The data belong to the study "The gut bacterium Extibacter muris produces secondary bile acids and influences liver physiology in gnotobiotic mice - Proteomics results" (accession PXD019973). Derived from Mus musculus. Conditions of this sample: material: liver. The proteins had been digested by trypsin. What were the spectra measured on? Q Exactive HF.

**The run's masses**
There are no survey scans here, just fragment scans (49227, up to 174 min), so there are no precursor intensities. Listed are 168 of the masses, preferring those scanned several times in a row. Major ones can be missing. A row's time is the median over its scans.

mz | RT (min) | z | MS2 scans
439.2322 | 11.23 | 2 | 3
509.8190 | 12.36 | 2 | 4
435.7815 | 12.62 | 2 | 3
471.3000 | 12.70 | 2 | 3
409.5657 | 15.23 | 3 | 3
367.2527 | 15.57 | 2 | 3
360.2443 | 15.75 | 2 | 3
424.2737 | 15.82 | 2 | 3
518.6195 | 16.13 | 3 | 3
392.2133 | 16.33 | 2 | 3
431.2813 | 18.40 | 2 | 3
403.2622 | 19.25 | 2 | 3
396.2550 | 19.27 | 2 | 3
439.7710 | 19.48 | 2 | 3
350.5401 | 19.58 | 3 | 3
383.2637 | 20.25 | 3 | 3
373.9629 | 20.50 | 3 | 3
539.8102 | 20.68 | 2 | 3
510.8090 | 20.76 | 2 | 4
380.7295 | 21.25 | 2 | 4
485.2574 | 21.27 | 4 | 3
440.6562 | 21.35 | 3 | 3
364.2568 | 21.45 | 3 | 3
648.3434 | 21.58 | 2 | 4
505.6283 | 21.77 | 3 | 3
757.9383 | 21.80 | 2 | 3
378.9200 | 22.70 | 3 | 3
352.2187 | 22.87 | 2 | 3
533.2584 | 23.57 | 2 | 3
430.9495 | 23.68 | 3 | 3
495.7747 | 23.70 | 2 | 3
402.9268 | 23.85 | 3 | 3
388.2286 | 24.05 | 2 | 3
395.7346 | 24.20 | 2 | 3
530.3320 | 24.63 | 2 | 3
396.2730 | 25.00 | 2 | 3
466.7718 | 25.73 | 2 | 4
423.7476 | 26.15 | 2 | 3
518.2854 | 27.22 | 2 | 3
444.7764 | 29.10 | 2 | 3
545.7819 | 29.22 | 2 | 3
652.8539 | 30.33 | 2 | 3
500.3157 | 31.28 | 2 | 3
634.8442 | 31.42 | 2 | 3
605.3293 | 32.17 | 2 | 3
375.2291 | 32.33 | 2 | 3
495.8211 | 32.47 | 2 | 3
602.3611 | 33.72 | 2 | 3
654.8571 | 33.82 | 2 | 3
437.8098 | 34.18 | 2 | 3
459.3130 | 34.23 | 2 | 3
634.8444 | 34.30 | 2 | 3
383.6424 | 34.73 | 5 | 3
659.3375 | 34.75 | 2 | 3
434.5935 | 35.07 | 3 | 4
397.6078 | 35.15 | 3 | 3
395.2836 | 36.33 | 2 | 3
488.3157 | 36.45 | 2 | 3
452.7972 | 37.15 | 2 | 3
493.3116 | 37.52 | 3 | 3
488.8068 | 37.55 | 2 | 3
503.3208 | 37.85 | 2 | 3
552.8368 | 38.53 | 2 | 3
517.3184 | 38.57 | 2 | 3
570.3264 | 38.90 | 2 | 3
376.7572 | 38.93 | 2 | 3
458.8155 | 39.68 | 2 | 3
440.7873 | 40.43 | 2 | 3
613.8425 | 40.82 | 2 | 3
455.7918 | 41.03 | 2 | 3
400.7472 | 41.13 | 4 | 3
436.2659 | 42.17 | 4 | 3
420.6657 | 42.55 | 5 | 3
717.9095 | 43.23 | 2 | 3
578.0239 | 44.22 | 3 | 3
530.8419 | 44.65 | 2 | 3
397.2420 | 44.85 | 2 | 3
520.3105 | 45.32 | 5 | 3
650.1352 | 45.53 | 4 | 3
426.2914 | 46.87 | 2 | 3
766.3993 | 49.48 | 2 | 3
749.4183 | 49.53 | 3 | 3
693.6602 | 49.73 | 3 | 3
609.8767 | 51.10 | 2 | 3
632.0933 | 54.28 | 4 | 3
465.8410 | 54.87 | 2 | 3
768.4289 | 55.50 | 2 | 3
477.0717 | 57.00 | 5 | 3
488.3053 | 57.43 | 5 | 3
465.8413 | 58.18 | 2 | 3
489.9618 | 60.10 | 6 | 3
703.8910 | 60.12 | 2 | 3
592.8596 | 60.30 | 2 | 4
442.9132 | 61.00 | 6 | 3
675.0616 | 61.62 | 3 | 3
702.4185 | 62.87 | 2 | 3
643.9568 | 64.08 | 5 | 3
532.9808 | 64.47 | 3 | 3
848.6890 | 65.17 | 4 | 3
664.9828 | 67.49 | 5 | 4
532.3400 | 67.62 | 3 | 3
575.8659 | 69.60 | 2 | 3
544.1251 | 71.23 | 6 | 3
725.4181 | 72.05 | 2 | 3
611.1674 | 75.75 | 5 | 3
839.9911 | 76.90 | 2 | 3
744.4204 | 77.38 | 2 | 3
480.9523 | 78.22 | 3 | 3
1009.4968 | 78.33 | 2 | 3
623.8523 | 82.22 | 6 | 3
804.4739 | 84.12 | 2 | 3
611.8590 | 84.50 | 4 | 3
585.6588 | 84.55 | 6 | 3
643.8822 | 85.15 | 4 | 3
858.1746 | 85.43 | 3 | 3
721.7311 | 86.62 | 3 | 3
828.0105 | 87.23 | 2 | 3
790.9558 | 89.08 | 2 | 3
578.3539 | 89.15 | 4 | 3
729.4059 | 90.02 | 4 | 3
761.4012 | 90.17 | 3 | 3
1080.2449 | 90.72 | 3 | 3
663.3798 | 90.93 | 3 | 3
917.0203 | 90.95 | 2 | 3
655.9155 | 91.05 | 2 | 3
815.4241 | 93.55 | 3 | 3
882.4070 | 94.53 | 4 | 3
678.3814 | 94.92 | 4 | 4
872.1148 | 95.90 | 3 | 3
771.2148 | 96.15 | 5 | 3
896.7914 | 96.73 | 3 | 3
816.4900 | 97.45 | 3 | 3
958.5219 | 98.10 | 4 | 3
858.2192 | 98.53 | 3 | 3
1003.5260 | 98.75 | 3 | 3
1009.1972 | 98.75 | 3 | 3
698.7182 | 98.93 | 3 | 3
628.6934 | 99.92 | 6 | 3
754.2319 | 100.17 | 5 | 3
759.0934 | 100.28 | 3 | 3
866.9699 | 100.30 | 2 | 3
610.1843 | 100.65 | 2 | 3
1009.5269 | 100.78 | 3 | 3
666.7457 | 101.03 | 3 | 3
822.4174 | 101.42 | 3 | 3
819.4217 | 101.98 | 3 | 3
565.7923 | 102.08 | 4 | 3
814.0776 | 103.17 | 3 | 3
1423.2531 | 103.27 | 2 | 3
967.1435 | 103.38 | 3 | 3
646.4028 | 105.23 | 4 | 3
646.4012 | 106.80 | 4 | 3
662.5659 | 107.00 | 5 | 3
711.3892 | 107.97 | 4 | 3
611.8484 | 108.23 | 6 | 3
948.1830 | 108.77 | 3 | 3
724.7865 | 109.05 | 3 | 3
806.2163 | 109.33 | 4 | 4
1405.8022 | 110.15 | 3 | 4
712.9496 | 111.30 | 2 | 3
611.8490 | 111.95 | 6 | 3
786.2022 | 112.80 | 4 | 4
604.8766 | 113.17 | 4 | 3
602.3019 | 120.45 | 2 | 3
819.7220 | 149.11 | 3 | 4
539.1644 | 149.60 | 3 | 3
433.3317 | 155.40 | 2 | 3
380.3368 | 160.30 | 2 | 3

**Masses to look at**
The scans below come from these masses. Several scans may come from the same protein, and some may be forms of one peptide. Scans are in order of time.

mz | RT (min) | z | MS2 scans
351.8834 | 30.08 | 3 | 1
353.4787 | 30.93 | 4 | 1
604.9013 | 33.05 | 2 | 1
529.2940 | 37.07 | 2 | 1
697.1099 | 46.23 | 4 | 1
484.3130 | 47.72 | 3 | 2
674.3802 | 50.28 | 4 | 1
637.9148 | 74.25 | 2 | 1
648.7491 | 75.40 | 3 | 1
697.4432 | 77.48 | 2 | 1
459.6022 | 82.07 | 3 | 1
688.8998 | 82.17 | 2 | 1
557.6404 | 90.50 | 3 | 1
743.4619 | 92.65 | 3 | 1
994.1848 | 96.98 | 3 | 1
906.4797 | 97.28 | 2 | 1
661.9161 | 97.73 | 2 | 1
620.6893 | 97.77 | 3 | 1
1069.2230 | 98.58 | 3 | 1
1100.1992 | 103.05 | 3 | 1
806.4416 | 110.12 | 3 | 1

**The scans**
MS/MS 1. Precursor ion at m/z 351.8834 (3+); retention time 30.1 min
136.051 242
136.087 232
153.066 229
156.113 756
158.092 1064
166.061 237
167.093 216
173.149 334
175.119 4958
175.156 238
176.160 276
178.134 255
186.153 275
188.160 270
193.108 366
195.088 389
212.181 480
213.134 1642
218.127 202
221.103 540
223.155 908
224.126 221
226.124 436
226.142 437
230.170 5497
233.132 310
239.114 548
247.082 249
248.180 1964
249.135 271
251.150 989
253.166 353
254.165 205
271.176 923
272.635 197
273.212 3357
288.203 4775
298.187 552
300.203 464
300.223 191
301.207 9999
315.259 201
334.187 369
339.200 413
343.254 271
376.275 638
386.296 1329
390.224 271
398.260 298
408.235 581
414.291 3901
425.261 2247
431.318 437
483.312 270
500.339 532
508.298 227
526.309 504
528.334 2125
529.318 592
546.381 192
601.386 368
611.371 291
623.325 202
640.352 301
ID: (+229.16)-ALNTHLR (near certain)
Protein: Probable D-lactate dehydrogenase, mitochondrial (Ldhd, Q7TNG8)
Annotation:
  301.207 b1
  230.170 whole tag
  175.119 y1
  288.203 y2
  414.291 b2
  273.212 a1
  425.261 y3
  528.334 b3
  213.134 y3++
  386.296 a2
  158.092 y1-NH3
  251.150 HL internal
  271.176 y2-NH3
  223.155 HL-CO internal
  408.235 y3-NH3
  239.114 TH internal
  221.103 TH-H2O internal
  500.339 a3
  526.309 y4
  640.352 y5
  611.371 b4-H2O
  508.298 y4-H2O
  623.325 y5-NH3

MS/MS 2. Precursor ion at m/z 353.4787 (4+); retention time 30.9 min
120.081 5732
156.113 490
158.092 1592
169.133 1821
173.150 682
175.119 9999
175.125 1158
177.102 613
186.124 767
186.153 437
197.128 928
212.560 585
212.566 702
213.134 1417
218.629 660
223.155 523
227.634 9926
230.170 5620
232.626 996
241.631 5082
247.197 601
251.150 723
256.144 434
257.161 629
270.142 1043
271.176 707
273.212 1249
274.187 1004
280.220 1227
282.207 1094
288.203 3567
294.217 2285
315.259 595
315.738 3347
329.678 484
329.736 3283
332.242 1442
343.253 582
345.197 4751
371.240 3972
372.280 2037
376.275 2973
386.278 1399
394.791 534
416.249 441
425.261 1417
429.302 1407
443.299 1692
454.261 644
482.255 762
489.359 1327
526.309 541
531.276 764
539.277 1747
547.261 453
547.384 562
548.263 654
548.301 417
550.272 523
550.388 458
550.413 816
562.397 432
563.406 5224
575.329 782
Against scan 1, the neutral mass is about 357.26 Da heavier. Shared peaks include that scan's y1, y2, y3, y3++ and y4.
ID: (+229.16)-K(+229.16)ALNTHLR (near certain)
Protein: Probable D-lactate dehydrogenase, mitochondrial (Ldhd, Q7TNG8)
Annotation:
  175.119 y1
  230.170 whole tag
  288.203 y2
  329.736 b2++
  294.217 b1++
  443.299 b4++
  158.092 y1-NH3
  213.134 y3++
  425.261 y3
  386.278 b3++
  271.176 y2-NH3
  526.309 y4

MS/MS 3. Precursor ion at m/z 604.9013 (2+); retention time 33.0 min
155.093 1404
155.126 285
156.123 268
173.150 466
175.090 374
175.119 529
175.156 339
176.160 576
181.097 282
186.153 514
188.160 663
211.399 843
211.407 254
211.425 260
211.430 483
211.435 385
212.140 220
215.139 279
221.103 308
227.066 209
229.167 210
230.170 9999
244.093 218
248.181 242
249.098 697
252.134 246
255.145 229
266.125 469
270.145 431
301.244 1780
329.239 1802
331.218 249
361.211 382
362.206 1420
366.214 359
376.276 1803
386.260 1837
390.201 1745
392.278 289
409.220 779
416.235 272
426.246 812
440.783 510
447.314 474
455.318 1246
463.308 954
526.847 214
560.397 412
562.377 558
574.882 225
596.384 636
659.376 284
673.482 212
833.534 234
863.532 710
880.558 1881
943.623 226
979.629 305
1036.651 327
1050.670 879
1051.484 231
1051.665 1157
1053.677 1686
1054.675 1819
ID: (+229.16)-VPK(+229.16)PGPR (likely)
Protein: NADH dehydrogenase [ubiquinone] flavoprotein 2, mitochondrial (Ndufv2, Q9D6J6), if the peptide is right
Annotation:
  230.170 whole tag
  880.558 y6
  329.239 b1
  301.244 a1
  426.246 y4
  409.220 y4-NH3
  863.532 y6-NH3
  596.384 prec-NH3++
  175.119 y1
  440.783 y6++
  255.145 y2-NH3

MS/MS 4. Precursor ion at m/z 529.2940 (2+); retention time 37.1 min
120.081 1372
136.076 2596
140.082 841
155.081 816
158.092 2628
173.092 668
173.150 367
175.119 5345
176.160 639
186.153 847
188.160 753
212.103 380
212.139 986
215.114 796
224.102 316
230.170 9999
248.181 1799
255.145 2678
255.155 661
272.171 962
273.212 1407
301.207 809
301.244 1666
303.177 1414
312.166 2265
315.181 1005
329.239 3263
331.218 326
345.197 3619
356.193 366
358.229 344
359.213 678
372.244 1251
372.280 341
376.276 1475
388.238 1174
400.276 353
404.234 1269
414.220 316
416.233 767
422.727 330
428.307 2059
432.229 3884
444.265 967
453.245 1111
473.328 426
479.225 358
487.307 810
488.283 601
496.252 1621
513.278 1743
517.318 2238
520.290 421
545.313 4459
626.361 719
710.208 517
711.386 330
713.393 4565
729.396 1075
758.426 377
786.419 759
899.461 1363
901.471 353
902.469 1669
ID: (+229.16)-DSLPSGPR (near certain)
Protein: Transport and Golgi organization protein 1 homolog (Mia3, Q8BI84)
Annotation:
  230.170 whole tag
  175.119 y1
  713.393 y7
  545.313 b3
  432.229 b2
  345.197 b1
  255.145 y2-NH3
  158.092 y1-NH3
  312.166 y3-NH3
  517.318 a3
  513.278 y5
  496.252 y5-NH3
  404.234 a2
  729.396 b5
  272.171 y2
  155.081 GP internal
  786.419 b6
  626.361 y6
  520.290 prec-H2O++
  758.426 a6
  711.386 b5-H2O
  414.220 b2-H2O

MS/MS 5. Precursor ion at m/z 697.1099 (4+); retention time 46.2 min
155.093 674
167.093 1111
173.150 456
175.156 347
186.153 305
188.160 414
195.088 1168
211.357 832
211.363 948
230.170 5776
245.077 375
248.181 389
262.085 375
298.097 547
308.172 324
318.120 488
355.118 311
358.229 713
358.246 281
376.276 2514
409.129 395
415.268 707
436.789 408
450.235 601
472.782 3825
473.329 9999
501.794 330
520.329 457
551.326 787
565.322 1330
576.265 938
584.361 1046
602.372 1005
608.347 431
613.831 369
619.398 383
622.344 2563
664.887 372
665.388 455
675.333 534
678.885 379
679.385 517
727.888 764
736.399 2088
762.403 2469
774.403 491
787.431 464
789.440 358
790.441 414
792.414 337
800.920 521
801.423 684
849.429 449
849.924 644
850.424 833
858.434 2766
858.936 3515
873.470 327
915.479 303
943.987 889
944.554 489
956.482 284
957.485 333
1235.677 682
ID: (+229.16)-QK(+229.16)NN(+0.98)GQNLDEDLGHC(+57.02)EPK(+229.16) as its M+1 isotope (very likely)
Protein: GrpE protein homolog 1, mitochondrial (Grpel1, Q99LP6)
Annotation:
  473.329 y2
  230.170 whole tag
  472.782 b4++
  858.936 b11++ isotope
  858.434 b11++
  622.344 b7++
  376.276 y1
  762.403 y4
  736.399 b9++
  565.322 b6++
  195.088 GH internal
  167.093 GH-CO internal
  584.361 y3-H2O
  602.372 y3
  850.424 b11-NH3++ isotope
  727.888 b9-NH3++
  358.229 b1
  415.268 b3++
  801.423 b10++ isotope
  849.924 b11-NH3++
  450.235 y5++
  298.097 HC(+57.02) internal
  800.920 b10++
  679.385 b8++ isotope
  944.554 b4
  849.429 b11-H2O++
  678.885 b8++
  245.077 DE internal
  613.831 b7-NH3++
  792.414 b10-NH3++
  957.485 y6 isotope
  308.172 LGH internal
  355.118 GHC(+57.02) internal
  956.482 y6
  358.246 b2++

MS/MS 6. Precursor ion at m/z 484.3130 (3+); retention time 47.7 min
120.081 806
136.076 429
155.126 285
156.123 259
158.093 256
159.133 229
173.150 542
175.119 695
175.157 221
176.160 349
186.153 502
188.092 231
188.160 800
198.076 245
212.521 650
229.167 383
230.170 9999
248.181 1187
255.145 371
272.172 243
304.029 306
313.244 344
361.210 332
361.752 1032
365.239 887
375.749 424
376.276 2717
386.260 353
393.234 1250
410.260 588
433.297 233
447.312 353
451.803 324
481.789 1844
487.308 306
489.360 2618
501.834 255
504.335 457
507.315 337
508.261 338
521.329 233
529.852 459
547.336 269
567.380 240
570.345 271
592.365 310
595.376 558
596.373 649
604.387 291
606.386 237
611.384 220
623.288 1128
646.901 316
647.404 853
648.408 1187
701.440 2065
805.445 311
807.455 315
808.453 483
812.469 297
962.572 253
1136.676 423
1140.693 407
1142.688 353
ID: unassigned

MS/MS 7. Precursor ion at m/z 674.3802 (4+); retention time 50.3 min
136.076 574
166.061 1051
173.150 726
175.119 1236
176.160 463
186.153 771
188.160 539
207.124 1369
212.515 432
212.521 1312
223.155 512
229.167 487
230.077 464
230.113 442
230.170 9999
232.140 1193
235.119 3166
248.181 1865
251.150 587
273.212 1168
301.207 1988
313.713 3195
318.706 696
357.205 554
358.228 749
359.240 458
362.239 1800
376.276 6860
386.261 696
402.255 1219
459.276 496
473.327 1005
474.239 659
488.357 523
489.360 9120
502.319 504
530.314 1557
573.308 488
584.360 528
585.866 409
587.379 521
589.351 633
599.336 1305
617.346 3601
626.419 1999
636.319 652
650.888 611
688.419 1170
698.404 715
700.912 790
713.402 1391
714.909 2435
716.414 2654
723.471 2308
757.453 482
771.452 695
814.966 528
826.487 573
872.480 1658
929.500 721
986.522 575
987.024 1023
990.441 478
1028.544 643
ID: (+229.16)-ATQSVPK(+229.16)EEISDNNPHLK(+229.16) (near certain)
Protein: GrpE protein homolog 1, mitochondrial (Grpel1, Q99LP6) (or a close relative)
Annotation:
  230.170 whole tag
  489.360 y2
  376.276 y1
  617.346 b4
  313.713 y3++
  235.119 PH internal
  716.414 b5
  714.909 b9++
  723.471 y4
  626.419 y3
  301.207 b1
  362.239 y4++
  872.480 b12++
  530.314 b3
  713.402 PK(+229.16)EE internal
  207.124 PH-CO internal
  599.336 b4-H2O
  402.255 b2
  688.419 a5
  273.212 a1
  987.024 b14++ isotope
  929.500 b13++
  698.404 b5-H2O
  771.452 b10++
  589.351 a4
  251.150 HL internal
  986.522 b14++
  826.487 PK(+229.16)EEI internal
  584.360 PK(+229.16)E internal
  814.966 b11++
  223.155 HL-CO internal
  502.319 a3
  230.077 DN internal
  230.113 TQ internal
  585.866 b7++

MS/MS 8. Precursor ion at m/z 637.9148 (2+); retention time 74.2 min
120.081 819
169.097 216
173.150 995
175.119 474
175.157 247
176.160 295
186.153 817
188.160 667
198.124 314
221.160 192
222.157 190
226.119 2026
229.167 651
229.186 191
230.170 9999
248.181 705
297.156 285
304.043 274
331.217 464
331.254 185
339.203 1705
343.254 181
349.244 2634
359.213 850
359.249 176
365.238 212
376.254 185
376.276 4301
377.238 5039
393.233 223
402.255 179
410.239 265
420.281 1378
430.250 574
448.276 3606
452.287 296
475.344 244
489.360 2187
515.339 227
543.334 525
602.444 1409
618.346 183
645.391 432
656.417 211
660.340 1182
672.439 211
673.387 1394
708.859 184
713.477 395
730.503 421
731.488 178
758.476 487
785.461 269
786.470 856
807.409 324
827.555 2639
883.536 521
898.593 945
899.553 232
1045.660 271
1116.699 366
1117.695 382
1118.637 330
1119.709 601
ID: (+229.16)-FAPQLLK(+229.16) (near certain)
Protein: Delta-aminolevulinic acid dehydratase (Alad, P10518)
Annotation:
  230.170 whole tag
  377.238 b1
  376.276 y1
  448.276 b2
  827.555 y5
  349.244 a1
  489.360 y2
  226.119 PQ internal
  339.203 PQL internal
  602.444 y3
  673.387 b4
  420.281 a2
  898.593 y6
  786.470 b5
  120.081 imm. F
  758.476 a5
  645.391 a4
  730.503 y4
  713.477 y4-NH3
  198.124 PQ-CO internal
  452.287 PQLL internal
  297.156 APQ internal
  410.239 APQL internal
  899.553 b6
  169.097 AP internal
  359.249 y1-NH3

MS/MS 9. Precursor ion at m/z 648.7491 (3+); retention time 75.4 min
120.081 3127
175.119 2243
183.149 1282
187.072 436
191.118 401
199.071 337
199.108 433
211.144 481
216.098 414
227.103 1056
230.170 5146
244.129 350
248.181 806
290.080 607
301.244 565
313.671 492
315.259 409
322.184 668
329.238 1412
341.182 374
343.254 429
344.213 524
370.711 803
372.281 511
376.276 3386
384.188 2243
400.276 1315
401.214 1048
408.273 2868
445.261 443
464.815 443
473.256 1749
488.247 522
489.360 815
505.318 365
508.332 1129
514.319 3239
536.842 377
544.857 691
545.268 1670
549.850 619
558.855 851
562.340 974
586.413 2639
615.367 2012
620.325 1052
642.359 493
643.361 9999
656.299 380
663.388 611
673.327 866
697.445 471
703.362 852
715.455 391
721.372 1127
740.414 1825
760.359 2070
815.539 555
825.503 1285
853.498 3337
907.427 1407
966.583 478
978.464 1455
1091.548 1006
ID: (+229.16)-IK(+229.16)DLSTIEPLK(+229.16) (very likely) or (+229.16)-LK(+229.16)DISTLEPLK(+229.16) (long shot)
Protein: Acidic leucine-rich nuclear phosphoprotein 32 family member A (Anp32a, O35381) (or a close relative)
Annotation (best match):
  230.170 whole tag
  376.276 y1
  408.273 b3++
  586.413 y3
  508.332 b5++
  558.855 b6++
  489.360 y2
  549.850 b6-H2O++
  815.539 b3
  697.445 y4-H2O
  464.815 b4++
  343.254 b1
  315.259 a1
  715.455 y4

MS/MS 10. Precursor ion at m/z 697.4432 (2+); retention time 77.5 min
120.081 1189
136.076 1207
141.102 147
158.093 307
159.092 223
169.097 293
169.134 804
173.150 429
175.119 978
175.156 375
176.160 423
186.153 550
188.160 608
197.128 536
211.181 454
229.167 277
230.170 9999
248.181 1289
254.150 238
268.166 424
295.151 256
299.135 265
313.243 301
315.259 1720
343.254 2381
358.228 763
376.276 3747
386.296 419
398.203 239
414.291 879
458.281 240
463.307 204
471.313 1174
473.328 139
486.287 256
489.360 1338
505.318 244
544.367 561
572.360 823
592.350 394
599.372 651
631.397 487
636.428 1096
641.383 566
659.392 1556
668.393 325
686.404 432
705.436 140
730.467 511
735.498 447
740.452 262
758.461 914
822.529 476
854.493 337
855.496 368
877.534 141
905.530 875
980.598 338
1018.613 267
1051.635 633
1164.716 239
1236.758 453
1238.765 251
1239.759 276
ID: (+229.16)-LAGTSVFLK(+229.16) (near certain)
Protein: L-serine dehydratase/L-threonine deaminase (Sds, Q8VBT2)
Annotation:
  230.170 whole tag
  376.276 y1
  343.254 b1
  315.259 a1
  659.392 b5
  489.360 y2
  120.081 imm. F
  471.313 b3
  636.428 y3
  758.461 b6
  414.291 b2
  905.530 b7
  572.360 b4
  1051.635 y8
  641.383 b5-H2O
  544.367 a4
  730.467 a6
  631.397 a5
  822.529 y5
  735.498 y4
  386.296 a2
  980.598 y7
  1018.613 b8
  740.452 b6-H2O
  877.534 a7

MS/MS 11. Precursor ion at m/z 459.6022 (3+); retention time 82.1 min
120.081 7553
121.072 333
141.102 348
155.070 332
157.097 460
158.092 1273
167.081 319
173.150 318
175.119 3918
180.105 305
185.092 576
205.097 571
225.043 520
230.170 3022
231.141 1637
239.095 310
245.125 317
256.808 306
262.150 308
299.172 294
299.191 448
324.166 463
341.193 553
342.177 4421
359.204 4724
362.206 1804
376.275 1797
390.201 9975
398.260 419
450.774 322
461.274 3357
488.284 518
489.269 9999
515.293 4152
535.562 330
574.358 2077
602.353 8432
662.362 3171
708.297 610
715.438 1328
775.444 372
ID: (+229.16)-C(+57.02)VLIFGVPSR (near certain)
Protein: Delta-aminolevulinic acid dehydratase (Alad, P10518)
Annotation:
  489.269 b2
  390.201 b1
  602.353 b3
  120.081 imm. F
  359.204 y3
  342.177 y3-NH3
  515.293 y5
  175.119 y1
  461.274 a2
  662.362 y6
  230.170 whole tag
  574.358 a3
  362.206 a1
  715.438 b4
  158.092 y1-NH3
  185.092 PS internal
  205.097 FG internal
  341.193 y3-H2O
  157.097 GV internal
  775.444 y7
  167.081 PS-H2O internal
  245.125 y2-NH3
  262.150 y2
  180.105 y3++

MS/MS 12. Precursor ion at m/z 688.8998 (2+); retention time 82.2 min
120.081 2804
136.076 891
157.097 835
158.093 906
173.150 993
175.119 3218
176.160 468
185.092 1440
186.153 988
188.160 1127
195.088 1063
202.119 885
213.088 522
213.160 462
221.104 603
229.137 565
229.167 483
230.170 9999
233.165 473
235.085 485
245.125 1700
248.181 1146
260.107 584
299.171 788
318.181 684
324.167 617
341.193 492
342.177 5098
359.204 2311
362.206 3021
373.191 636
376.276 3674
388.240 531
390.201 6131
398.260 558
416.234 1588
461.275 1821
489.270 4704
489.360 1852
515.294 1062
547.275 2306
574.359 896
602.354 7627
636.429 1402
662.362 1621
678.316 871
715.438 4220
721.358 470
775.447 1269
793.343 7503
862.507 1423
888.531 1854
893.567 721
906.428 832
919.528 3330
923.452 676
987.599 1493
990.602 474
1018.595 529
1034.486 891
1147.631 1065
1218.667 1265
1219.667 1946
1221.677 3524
The same neutral mass as scan 11, in a different charge state and at about the same time. Shared peaks include that scan's b2, b3, b4, y1, y3, y5, y6 and y7.
ID: (+229.16)-C(+57.02)VLIFGVPSR (near certain)
Protein: Delta-aminolevulinic acid dehydratase (Alad, P10518)
Annotation:
  230.170 whole tag
  602.354 b3
  390.201 b1
  342.177 y3-NH3
  489.270 b2
  715.438 b4
  919.528 b6
  175.119 y1
  362.206 a1
  120.081 imm. F
  359.204 y3
  888.531 y8
  461.275 a2
  245.125 y2-NH3
  662.362 y6
  987.599 y9
  185.092 PS internal
  862.507 b5
  775.447 y7
  515.294 y5
  158.093 y1-NH3
  574.359 a3
  157.097 GV internal
  318.181 IFG internal
  1018.595 b7
  341.193 y3-H2O
  990.602 a7
  213.160 VL internal

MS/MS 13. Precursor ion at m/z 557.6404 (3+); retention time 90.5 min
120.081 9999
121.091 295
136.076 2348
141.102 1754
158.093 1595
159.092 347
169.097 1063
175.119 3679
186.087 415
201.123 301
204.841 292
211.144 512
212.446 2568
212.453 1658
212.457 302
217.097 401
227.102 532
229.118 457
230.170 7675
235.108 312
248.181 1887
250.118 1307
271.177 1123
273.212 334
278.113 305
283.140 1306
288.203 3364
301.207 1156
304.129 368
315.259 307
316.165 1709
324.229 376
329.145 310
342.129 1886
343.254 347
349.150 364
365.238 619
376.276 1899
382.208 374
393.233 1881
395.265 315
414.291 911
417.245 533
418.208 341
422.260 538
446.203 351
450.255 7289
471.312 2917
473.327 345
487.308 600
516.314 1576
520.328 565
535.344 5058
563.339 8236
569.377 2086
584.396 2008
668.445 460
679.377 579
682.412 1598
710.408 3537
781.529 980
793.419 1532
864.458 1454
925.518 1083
ID: (+229.16)-YGLFPANYVELR (near certain)
Protein: Src substrate cortactin (Cttn, Q60598)
Annotation:
  120.081 imm. F
  563.339 b3
  230.170 whole tag
  450.255 b2
  535.344 a3
  175.119 y1
  710.408 b4
  288.203 y2
  136.076 imm. Y
  393.233 b1
  141.102 PA-CO internal
  316.165 FPA internal
  682.412 a4
  158.093 y1-NH3
  516.314 y4
  793.419 y6
  864.458 y7
  250.118 NY-CO internal
  283.140 PAN internal
  271.177 y2-NH3
  169.097 PA internal
  365.238 a1
  679.377 y5
  422.260 a2
  417.245 y3
  229.118 VE internal
  186.087 AN internal
  349.150 ANY internal
  446.203 PANY internal
  278.113 NY internal
  201.123 VE-CO internal

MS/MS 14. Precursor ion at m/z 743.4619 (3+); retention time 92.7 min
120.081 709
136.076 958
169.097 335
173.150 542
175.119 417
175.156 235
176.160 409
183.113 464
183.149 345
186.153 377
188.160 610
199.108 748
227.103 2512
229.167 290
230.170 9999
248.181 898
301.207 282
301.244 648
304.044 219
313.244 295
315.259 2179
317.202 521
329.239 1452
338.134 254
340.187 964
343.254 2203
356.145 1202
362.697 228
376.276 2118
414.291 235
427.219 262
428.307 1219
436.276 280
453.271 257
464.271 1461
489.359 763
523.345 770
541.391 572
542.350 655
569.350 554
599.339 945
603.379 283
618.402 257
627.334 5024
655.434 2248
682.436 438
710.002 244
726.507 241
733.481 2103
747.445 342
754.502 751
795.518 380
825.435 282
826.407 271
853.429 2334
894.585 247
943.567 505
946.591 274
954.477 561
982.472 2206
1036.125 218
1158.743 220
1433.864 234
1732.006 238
ID: (+229.16)-LPEILVETK(+229.16)EEIK(+229.16) (near certain)
Protein: Probable D-lactate dehydrogenase, mitochondrial (Ldhd, Q7TNG8)
Annotation:
  230.170 whole tag
  343.254 b1
  315.259 a1
  376.276 y1
  489.359 y2
  569.350 b3
  943.567 y12++
  682.436 b4
  795.518 b5
  747.445 y4
  603.379 y6++
  618.402 y3
  894.585 b6
  1433.864 y8

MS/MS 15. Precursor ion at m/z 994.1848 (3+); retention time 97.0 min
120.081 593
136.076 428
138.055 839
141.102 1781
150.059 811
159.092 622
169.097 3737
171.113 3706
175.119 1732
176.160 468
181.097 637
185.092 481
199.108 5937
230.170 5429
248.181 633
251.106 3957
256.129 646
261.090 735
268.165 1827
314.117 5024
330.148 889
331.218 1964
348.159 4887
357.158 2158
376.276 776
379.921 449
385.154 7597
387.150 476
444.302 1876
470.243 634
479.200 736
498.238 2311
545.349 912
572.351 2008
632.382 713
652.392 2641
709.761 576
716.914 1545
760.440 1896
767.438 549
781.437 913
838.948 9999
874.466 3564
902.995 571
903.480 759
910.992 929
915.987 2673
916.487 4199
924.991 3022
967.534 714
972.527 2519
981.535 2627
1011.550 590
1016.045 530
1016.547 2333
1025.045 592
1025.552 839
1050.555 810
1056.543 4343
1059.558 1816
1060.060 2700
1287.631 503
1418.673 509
ID: (+229.16)-TITSQWK(+229.16)EEDATLSSPAVVMPTM (near certain)
Protein: Methylmalonate-semialdehyde/malonate-semialdehyde dehydrogenase [acylating], mitochondrial (Aldh6a1, Q9EQ20)
Annotation:
  838.948 b10++
  199.108 PT internal
  230.170 whole tag
  348.159 y3
  916.487 b12-H2O++ isotope
  251.106 y2
  169.097 PA internal
  171.113 AV internal
  874.466 b11++
  924.991 b12++
  1060.060 b15-NH3++
  915.987 b12-H2O++
  652.392 b7++
  981.535 b13++
  972.527 b13-H2O++
  331.218 b1
  760.440 b5
  444.302 b2
  268.165 PAV internal
  1059.558 b15-H2O++
  141.102 PA-CO internal
  716.914 b8++
  781.437 b9++
  545.349 b3
  330.148 y3-H2O
  1025.552 b14++ isotope
  150.059 y1
  479.200 y4
  632.382 b4
  256.129 SPA internal
  181.097 PT-H2O internal
  159.092 imm. W
  1025.045 b14++
  1016.045 b14-H2O++
  185.092 SP internal

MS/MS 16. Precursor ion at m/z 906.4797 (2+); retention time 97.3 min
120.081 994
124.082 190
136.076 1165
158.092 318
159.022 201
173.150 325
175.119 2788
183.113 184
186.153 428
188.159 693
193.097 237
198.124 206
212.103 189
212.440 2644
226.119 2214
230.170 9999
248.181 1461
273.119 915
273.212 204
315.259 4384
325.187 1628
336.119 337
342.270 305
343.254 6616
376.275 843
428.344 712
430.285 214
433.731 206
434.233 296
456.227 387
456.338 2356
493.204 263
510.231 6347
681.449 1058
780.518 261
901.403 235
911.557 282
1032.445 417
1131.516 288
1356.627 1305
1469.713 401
ID: (+229.16)-LLPQVMYLDGYDR (near certain)
Protein: Acidic leucine-rich nuclear phosphoprotein 32 family member A (Anp32a, O35381)
Annotation:
  230.170 whole tag
  343.254 b1
  510.231 y4
  315.259 a1
  175.119 y1
  456.338 b2
  226.119 PQ internal
  325.187 PQV internal
  1356.627 y11
  136.076 imm. Y
  681.449 b4
  273.119 y2-NH3
  428.344 a2
  1032.445 y8
  1469.713 y12
  456.227 PQVM internal
  336.119 DGY internal
  158.092 y1-NH3
  1131.516 y9
  911.557 b6
  493.204 y4-NH3
  780.518 b5
  901.403 y7
  198.124 PQ-CO internal

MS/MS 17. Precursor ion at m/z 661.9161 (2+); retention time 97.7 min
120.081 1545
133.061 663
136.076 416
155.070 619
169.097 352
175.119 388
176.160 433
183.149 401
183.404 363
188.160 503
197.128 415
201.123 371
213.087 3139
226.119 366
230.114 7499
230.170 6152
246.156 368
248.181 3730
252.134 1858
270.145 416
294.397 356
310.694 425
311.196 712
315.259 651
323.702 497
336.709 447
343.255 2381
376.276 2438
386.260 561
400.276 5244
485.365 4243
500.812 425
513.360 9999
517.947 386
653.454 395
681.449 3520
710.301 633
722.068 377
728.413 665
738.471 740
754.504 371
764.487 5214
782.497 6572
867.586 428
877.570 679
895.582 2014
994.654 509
ID: (+229.16)-LGIPATIVVPN (near certain)
Protein: L-serine dehydratase/L-threonine deaminase (Sds, Q8VBT2)
Annotation:
  513.360 b3
  230.114 y2
  782.497 b6
  230.170 whole tag
  400.276 b2
  764.487 b6-H2O
  485.365 a3
  681.449 b5
  213.087 y2-NH3
  343.255 b1
  895.582 b7
  252.134 PAT-H2O internal
  877.570 b7-H2O
  133.061 y1
  315.259 a1
  994.654 b8
  867.586 a7
  270.145 PAT internal
  197.128 VP internal
  653.454 a5
  754.504 a6
  169.097 PA internal

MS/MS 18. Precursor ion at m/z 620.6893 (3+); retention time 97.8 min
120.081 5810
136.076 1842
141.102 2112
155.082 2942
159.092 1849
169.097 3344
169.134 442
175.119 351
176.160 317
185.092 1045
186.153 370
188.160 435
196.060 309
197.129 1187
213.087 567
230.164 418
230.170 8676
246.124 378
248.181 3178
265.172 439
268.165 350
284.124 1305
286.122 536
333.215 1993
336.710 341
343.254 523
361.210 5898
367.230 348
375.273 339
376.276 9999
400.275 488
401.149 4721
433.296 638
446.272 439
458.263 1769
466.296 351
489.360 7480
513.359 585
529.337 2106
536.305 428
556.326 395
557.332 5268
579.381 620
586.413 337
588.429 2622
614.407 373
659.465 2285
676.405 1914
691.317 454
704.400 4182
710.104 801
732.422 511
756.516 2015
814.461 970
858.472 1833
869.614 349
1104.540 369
ID: (+229.16)-MPVFPGMDPAVLK(+229.16) (near certain)
Protein: Uncharacterized protein KIAA1671 (Kiaa1671, Q8BRV5)
Annotation:
  376.276 y1
  230.170 whole tag
  489.360 y2
  361.210 b1
  120.081 imm. F
  557.332 b3
  401.149 PGMD internal
  704.400 b4
  169.097 PA internal
  155.082 PG internal
  588.429 y3
  659.465 y4
  141.102 PA-CO internal
  529.337 a3
  756.516 y5
  333.215 a1
  676.405 a4
  858.472 b6
  458.263 b2
  284.124 DPA internal
  197.129 PV internal
  185.092 DP-CO internal
  213.087 DP internal
  286.122 PGM internal
  169.134 PV-CO internal
  1104.540 b8
  268.165 PAV internal

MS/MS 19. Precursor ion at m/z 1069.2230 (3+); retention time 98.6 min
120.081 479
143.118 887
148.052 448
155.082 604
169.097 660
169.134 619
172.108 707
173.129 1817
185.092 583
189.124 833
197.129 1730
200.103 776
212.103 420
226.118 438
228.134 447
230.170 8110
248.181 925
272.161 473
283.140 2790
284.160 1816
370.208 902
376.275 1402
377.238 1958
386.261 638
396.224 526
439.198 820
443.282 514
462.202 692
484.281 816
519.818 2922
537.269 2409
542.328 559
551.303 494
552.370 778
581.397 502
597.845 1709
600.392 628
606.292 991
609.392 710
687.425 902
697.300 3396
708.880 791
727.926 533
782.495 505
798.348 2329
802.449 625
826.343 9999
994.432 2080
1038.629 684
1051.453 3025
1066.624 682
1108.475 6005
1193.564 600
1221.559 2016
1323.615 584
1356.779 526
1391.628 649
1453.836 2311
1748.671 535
ID: (+229.16)-FC(+57.02)C(+57.02)EPAGGLTSLTEPPK(+229.16)GPGFGVQAGL (very likely)
Protein: NADH dehydrogenase [ubiquinone] flavoprotein 2, mitochondrial (Ndufv2, Q9D6J6)
Annotation:
  826.343 b4
  230.170 whole tag
  1108.475 b8
  697.300 b3
  1051.453 b7
  283.140 PAGG internal
  537.269 b2
  798.348 a4
  1453.836 y13
  994.432 b6
  1221.559 b9
  377.238 b1
  370.208 y4-H2O
  189.124 y2
  552.370 PPK(+229.16) internal
  200.103 QA internal
  609.392 PPK(+229.16)G internal
  172.108 QA-CO internal
  169.097 PA internal
  1391.628 b11-H2O
  155.082 GP internal
  1193.564 a9
  396.224 PAGGL internal
  1356.779 y12
  120.081 imm. F
  272.161 GLT internal
  228.134 VQ internal
  226.118 PAG internal
  212.103 GPG internal

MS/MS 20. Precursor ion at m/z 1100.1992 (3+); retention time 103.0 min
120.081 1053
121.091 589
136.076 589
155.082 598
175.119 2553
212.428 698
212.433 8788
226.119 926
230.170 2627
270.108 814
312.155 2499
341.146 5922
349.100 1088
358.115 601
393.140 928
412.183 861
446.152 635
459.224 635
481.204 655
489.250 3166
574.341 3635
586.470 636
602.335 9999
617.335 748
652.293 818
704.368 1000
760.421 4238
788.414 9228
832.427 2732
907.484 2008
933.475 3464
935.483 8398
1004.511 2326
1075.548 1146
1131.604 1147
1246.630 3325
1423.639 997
ID: (+229.16)-DSGLWFPVDP(+15.99)GADASLC(+57.02)GMAATGASGTNAVR as its M+2 isotope (very likely)
Protein: Probable D-lactate dehydrogenase, mitochondrial (Ldhd, Q7TNG8)
Annotation:
  602.335 b4
  788.414 b5
  935.483 b6
  760.421 a5
  574.341 a4
  933.475 y10
  1246.630 b9
  489.250 b3
  832.427 y9
  230.170 whole tag
  175.119 y1
  312.155 PVD internal
  1004.511 y11
  907.484 a6
  1131.604 b8
  1075.548 y12
  349.100 C(+57.02)GM internal
  120.081 imm. F
  704.368 y7
  1423.639 y15
  617.335 y6
  459.224 FPVD internal

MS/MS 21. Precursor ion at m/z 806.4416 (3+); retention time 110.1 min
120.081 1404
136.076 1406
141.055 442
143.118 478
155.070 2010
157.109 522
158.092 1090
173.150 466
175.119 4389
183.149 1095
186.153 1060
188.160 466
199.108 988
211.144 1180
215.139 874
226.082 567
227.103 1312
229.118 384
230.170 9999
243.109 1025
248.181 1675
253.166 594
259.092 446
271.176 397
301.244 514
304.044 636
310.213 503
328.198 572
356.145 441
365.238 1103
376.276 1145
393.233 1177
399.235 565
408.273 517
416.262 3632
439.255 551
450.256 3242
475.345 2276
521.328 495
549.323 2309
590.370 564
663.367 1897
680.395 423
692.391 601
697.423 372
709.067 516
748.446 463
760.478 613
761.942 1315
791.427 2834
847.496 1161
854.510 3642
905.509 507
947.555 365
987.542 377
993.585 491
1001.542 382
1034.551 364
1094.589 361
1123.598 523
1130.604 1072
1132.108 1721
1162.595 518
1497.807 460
ID: (+229.16)-YGVNQLEEMLRPLVEAGLR as its M+1 isotope (very likely)
Protein: Delta-aminolevulinic acid dehydratase (Alad, P10518)
Annotation:
  230.170 whole tag
  175.119 y1
  854.510 y8
  416.262 y4
  450.256 b2
  791.427 b5
  549.323 b3
  663.367 b4
  136.076 imm. Y
  211.144 PL internal
  393.233 b1
  365.238 a1
  183.149 PL-CO internal
  158.092 y1-NH3
  243.109 NQ internal
  692.391 y12++
  328.198 y3-NH3
  399.235 y4-NH3
  439.255 PLVE internal
  157.109 y1-H2O
  1162.595 b8
  310.213 PLV internal
  521.328 a3
  993.585 y9-NH3
  259.092 EE internal
  271.176 y2-NH3
  229.118 VE internal

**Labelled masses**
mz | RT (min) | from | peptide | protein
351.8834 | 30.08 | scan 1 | (+229.16)-ALNTHLR | Ldhd
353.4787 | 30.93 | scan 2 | (+229.16)-K(+229.16)ALNTHLR | Ldhd
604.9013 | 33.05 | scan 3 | (+229.16)-VPK(+229.16)PGPR (uncertain) | Ndufv2, if the peptide is right
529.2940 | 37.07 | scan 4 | (+229.16)-DSLPSGPR | Mia3
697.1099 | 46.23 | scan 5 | (+229.16)-QK(+229.16)NN(+0.98)GQNLDEDLGHC(+57.02)EPK(+229.16) as its M+1 isotope | Grpel1
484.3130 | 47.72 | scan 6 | unassigned | -
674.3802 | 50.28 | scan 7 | (+229.16)-ATQSVPK(+229.16)EEISDNNPHLK(+229.16) | Grpel1 (or a close relative)
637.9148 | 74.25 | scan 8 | (+229.16)-FAPQLLK(+229.16) | Alad
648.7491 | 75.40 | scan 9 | (+229.16)-IK(+229.16)DLSTIEPLK(+229.16) | Anp32a (or a close relative)
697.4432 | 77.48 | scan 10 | (+229.16)-LAGTSVFLK(+229.16) | Sds
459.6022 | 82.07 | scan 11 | (+229.16)-C(+57.02)VLIFGVPSR | Alad
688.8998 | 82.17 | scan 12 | (+229.16)-C(+57.02)VLIFGVPSR | Alad
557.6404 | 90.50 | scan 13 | (+229.16)-YGLFPANYVELR | Cttn
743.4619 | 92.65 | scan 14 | (+229.16)-LPEILVETK(+229.16)EEIK(+229.16) | Ldhd
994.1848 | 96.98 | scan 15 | (+229.16)-TITSQWK(+229.16)EEDATLSSPAVVMPTM | Aldh6a1
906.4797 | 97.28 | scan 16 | (+229.16)-LLPQVMYLDGYDR | Anp32a
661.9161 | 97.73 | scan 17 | (+229.16)-LGIPATIVVPN | Sds
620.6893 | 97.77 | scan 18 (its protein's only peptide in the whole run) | (+229.16)-MPVFPGMDPAVLK(+229.16) | Kiaa1671 (rests on one peptide)
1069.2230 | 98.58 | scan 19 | (+229.16)-FC(+57.02)C(+57.02)EPAGGLTSLTEPPK(+229.16)GPGFGVQAGL | Ndufv2
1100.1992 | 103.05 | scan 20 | (+229.16)-DSGLWFPVDP(+15.99)GADASLC(+57.02)GMAATGASGTNAVR as its M+2 isotope | Ldhd
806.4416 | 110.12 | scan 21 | (+229.16)-YGVNQLEEMLRPLVEAGLR as its M+1 isotope | Alad

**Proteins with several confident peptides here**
- Scans 1, 2, 14 and 20: 4 peptides of Probable D-lactate dehydrogenase, mitochondrial (Ldhd, Q7TNG8). These scans cover residues 141-179 and 375-387 of its 484 residues.
- Scans 5 and 7: 2 peptides of GrpE protein homolog 1, mitochondrial (Grpel1, Q99LP6). These scans cover residues 33-50 and 121-138 of its 217 residues. 1 of the peptides could also come from a close relative.
- Scans 8, 11, 12 and 21: 3 peptides of Delta-aminolevulinic acid dehydratase (Alad, P10518). These scans cover residues 56-84 and 319-325 of its 330 residues.
- Scans 9 and 16: 2 peptides of Acidic leucine-rich nuclear phosphoprotein 32 family member A (Anp32a, O35381). These scans cover residues 100-110 and 138-150 of its 247 residues. 1 of the peptides could also come from a close relative.
- Scans 10 and 17: 2 peptides of L-serine dehydratase/L-threonine deaminase (Sds, Q8VBT2). These scans cover residues 22-30 and 79-89 of its 327 residues.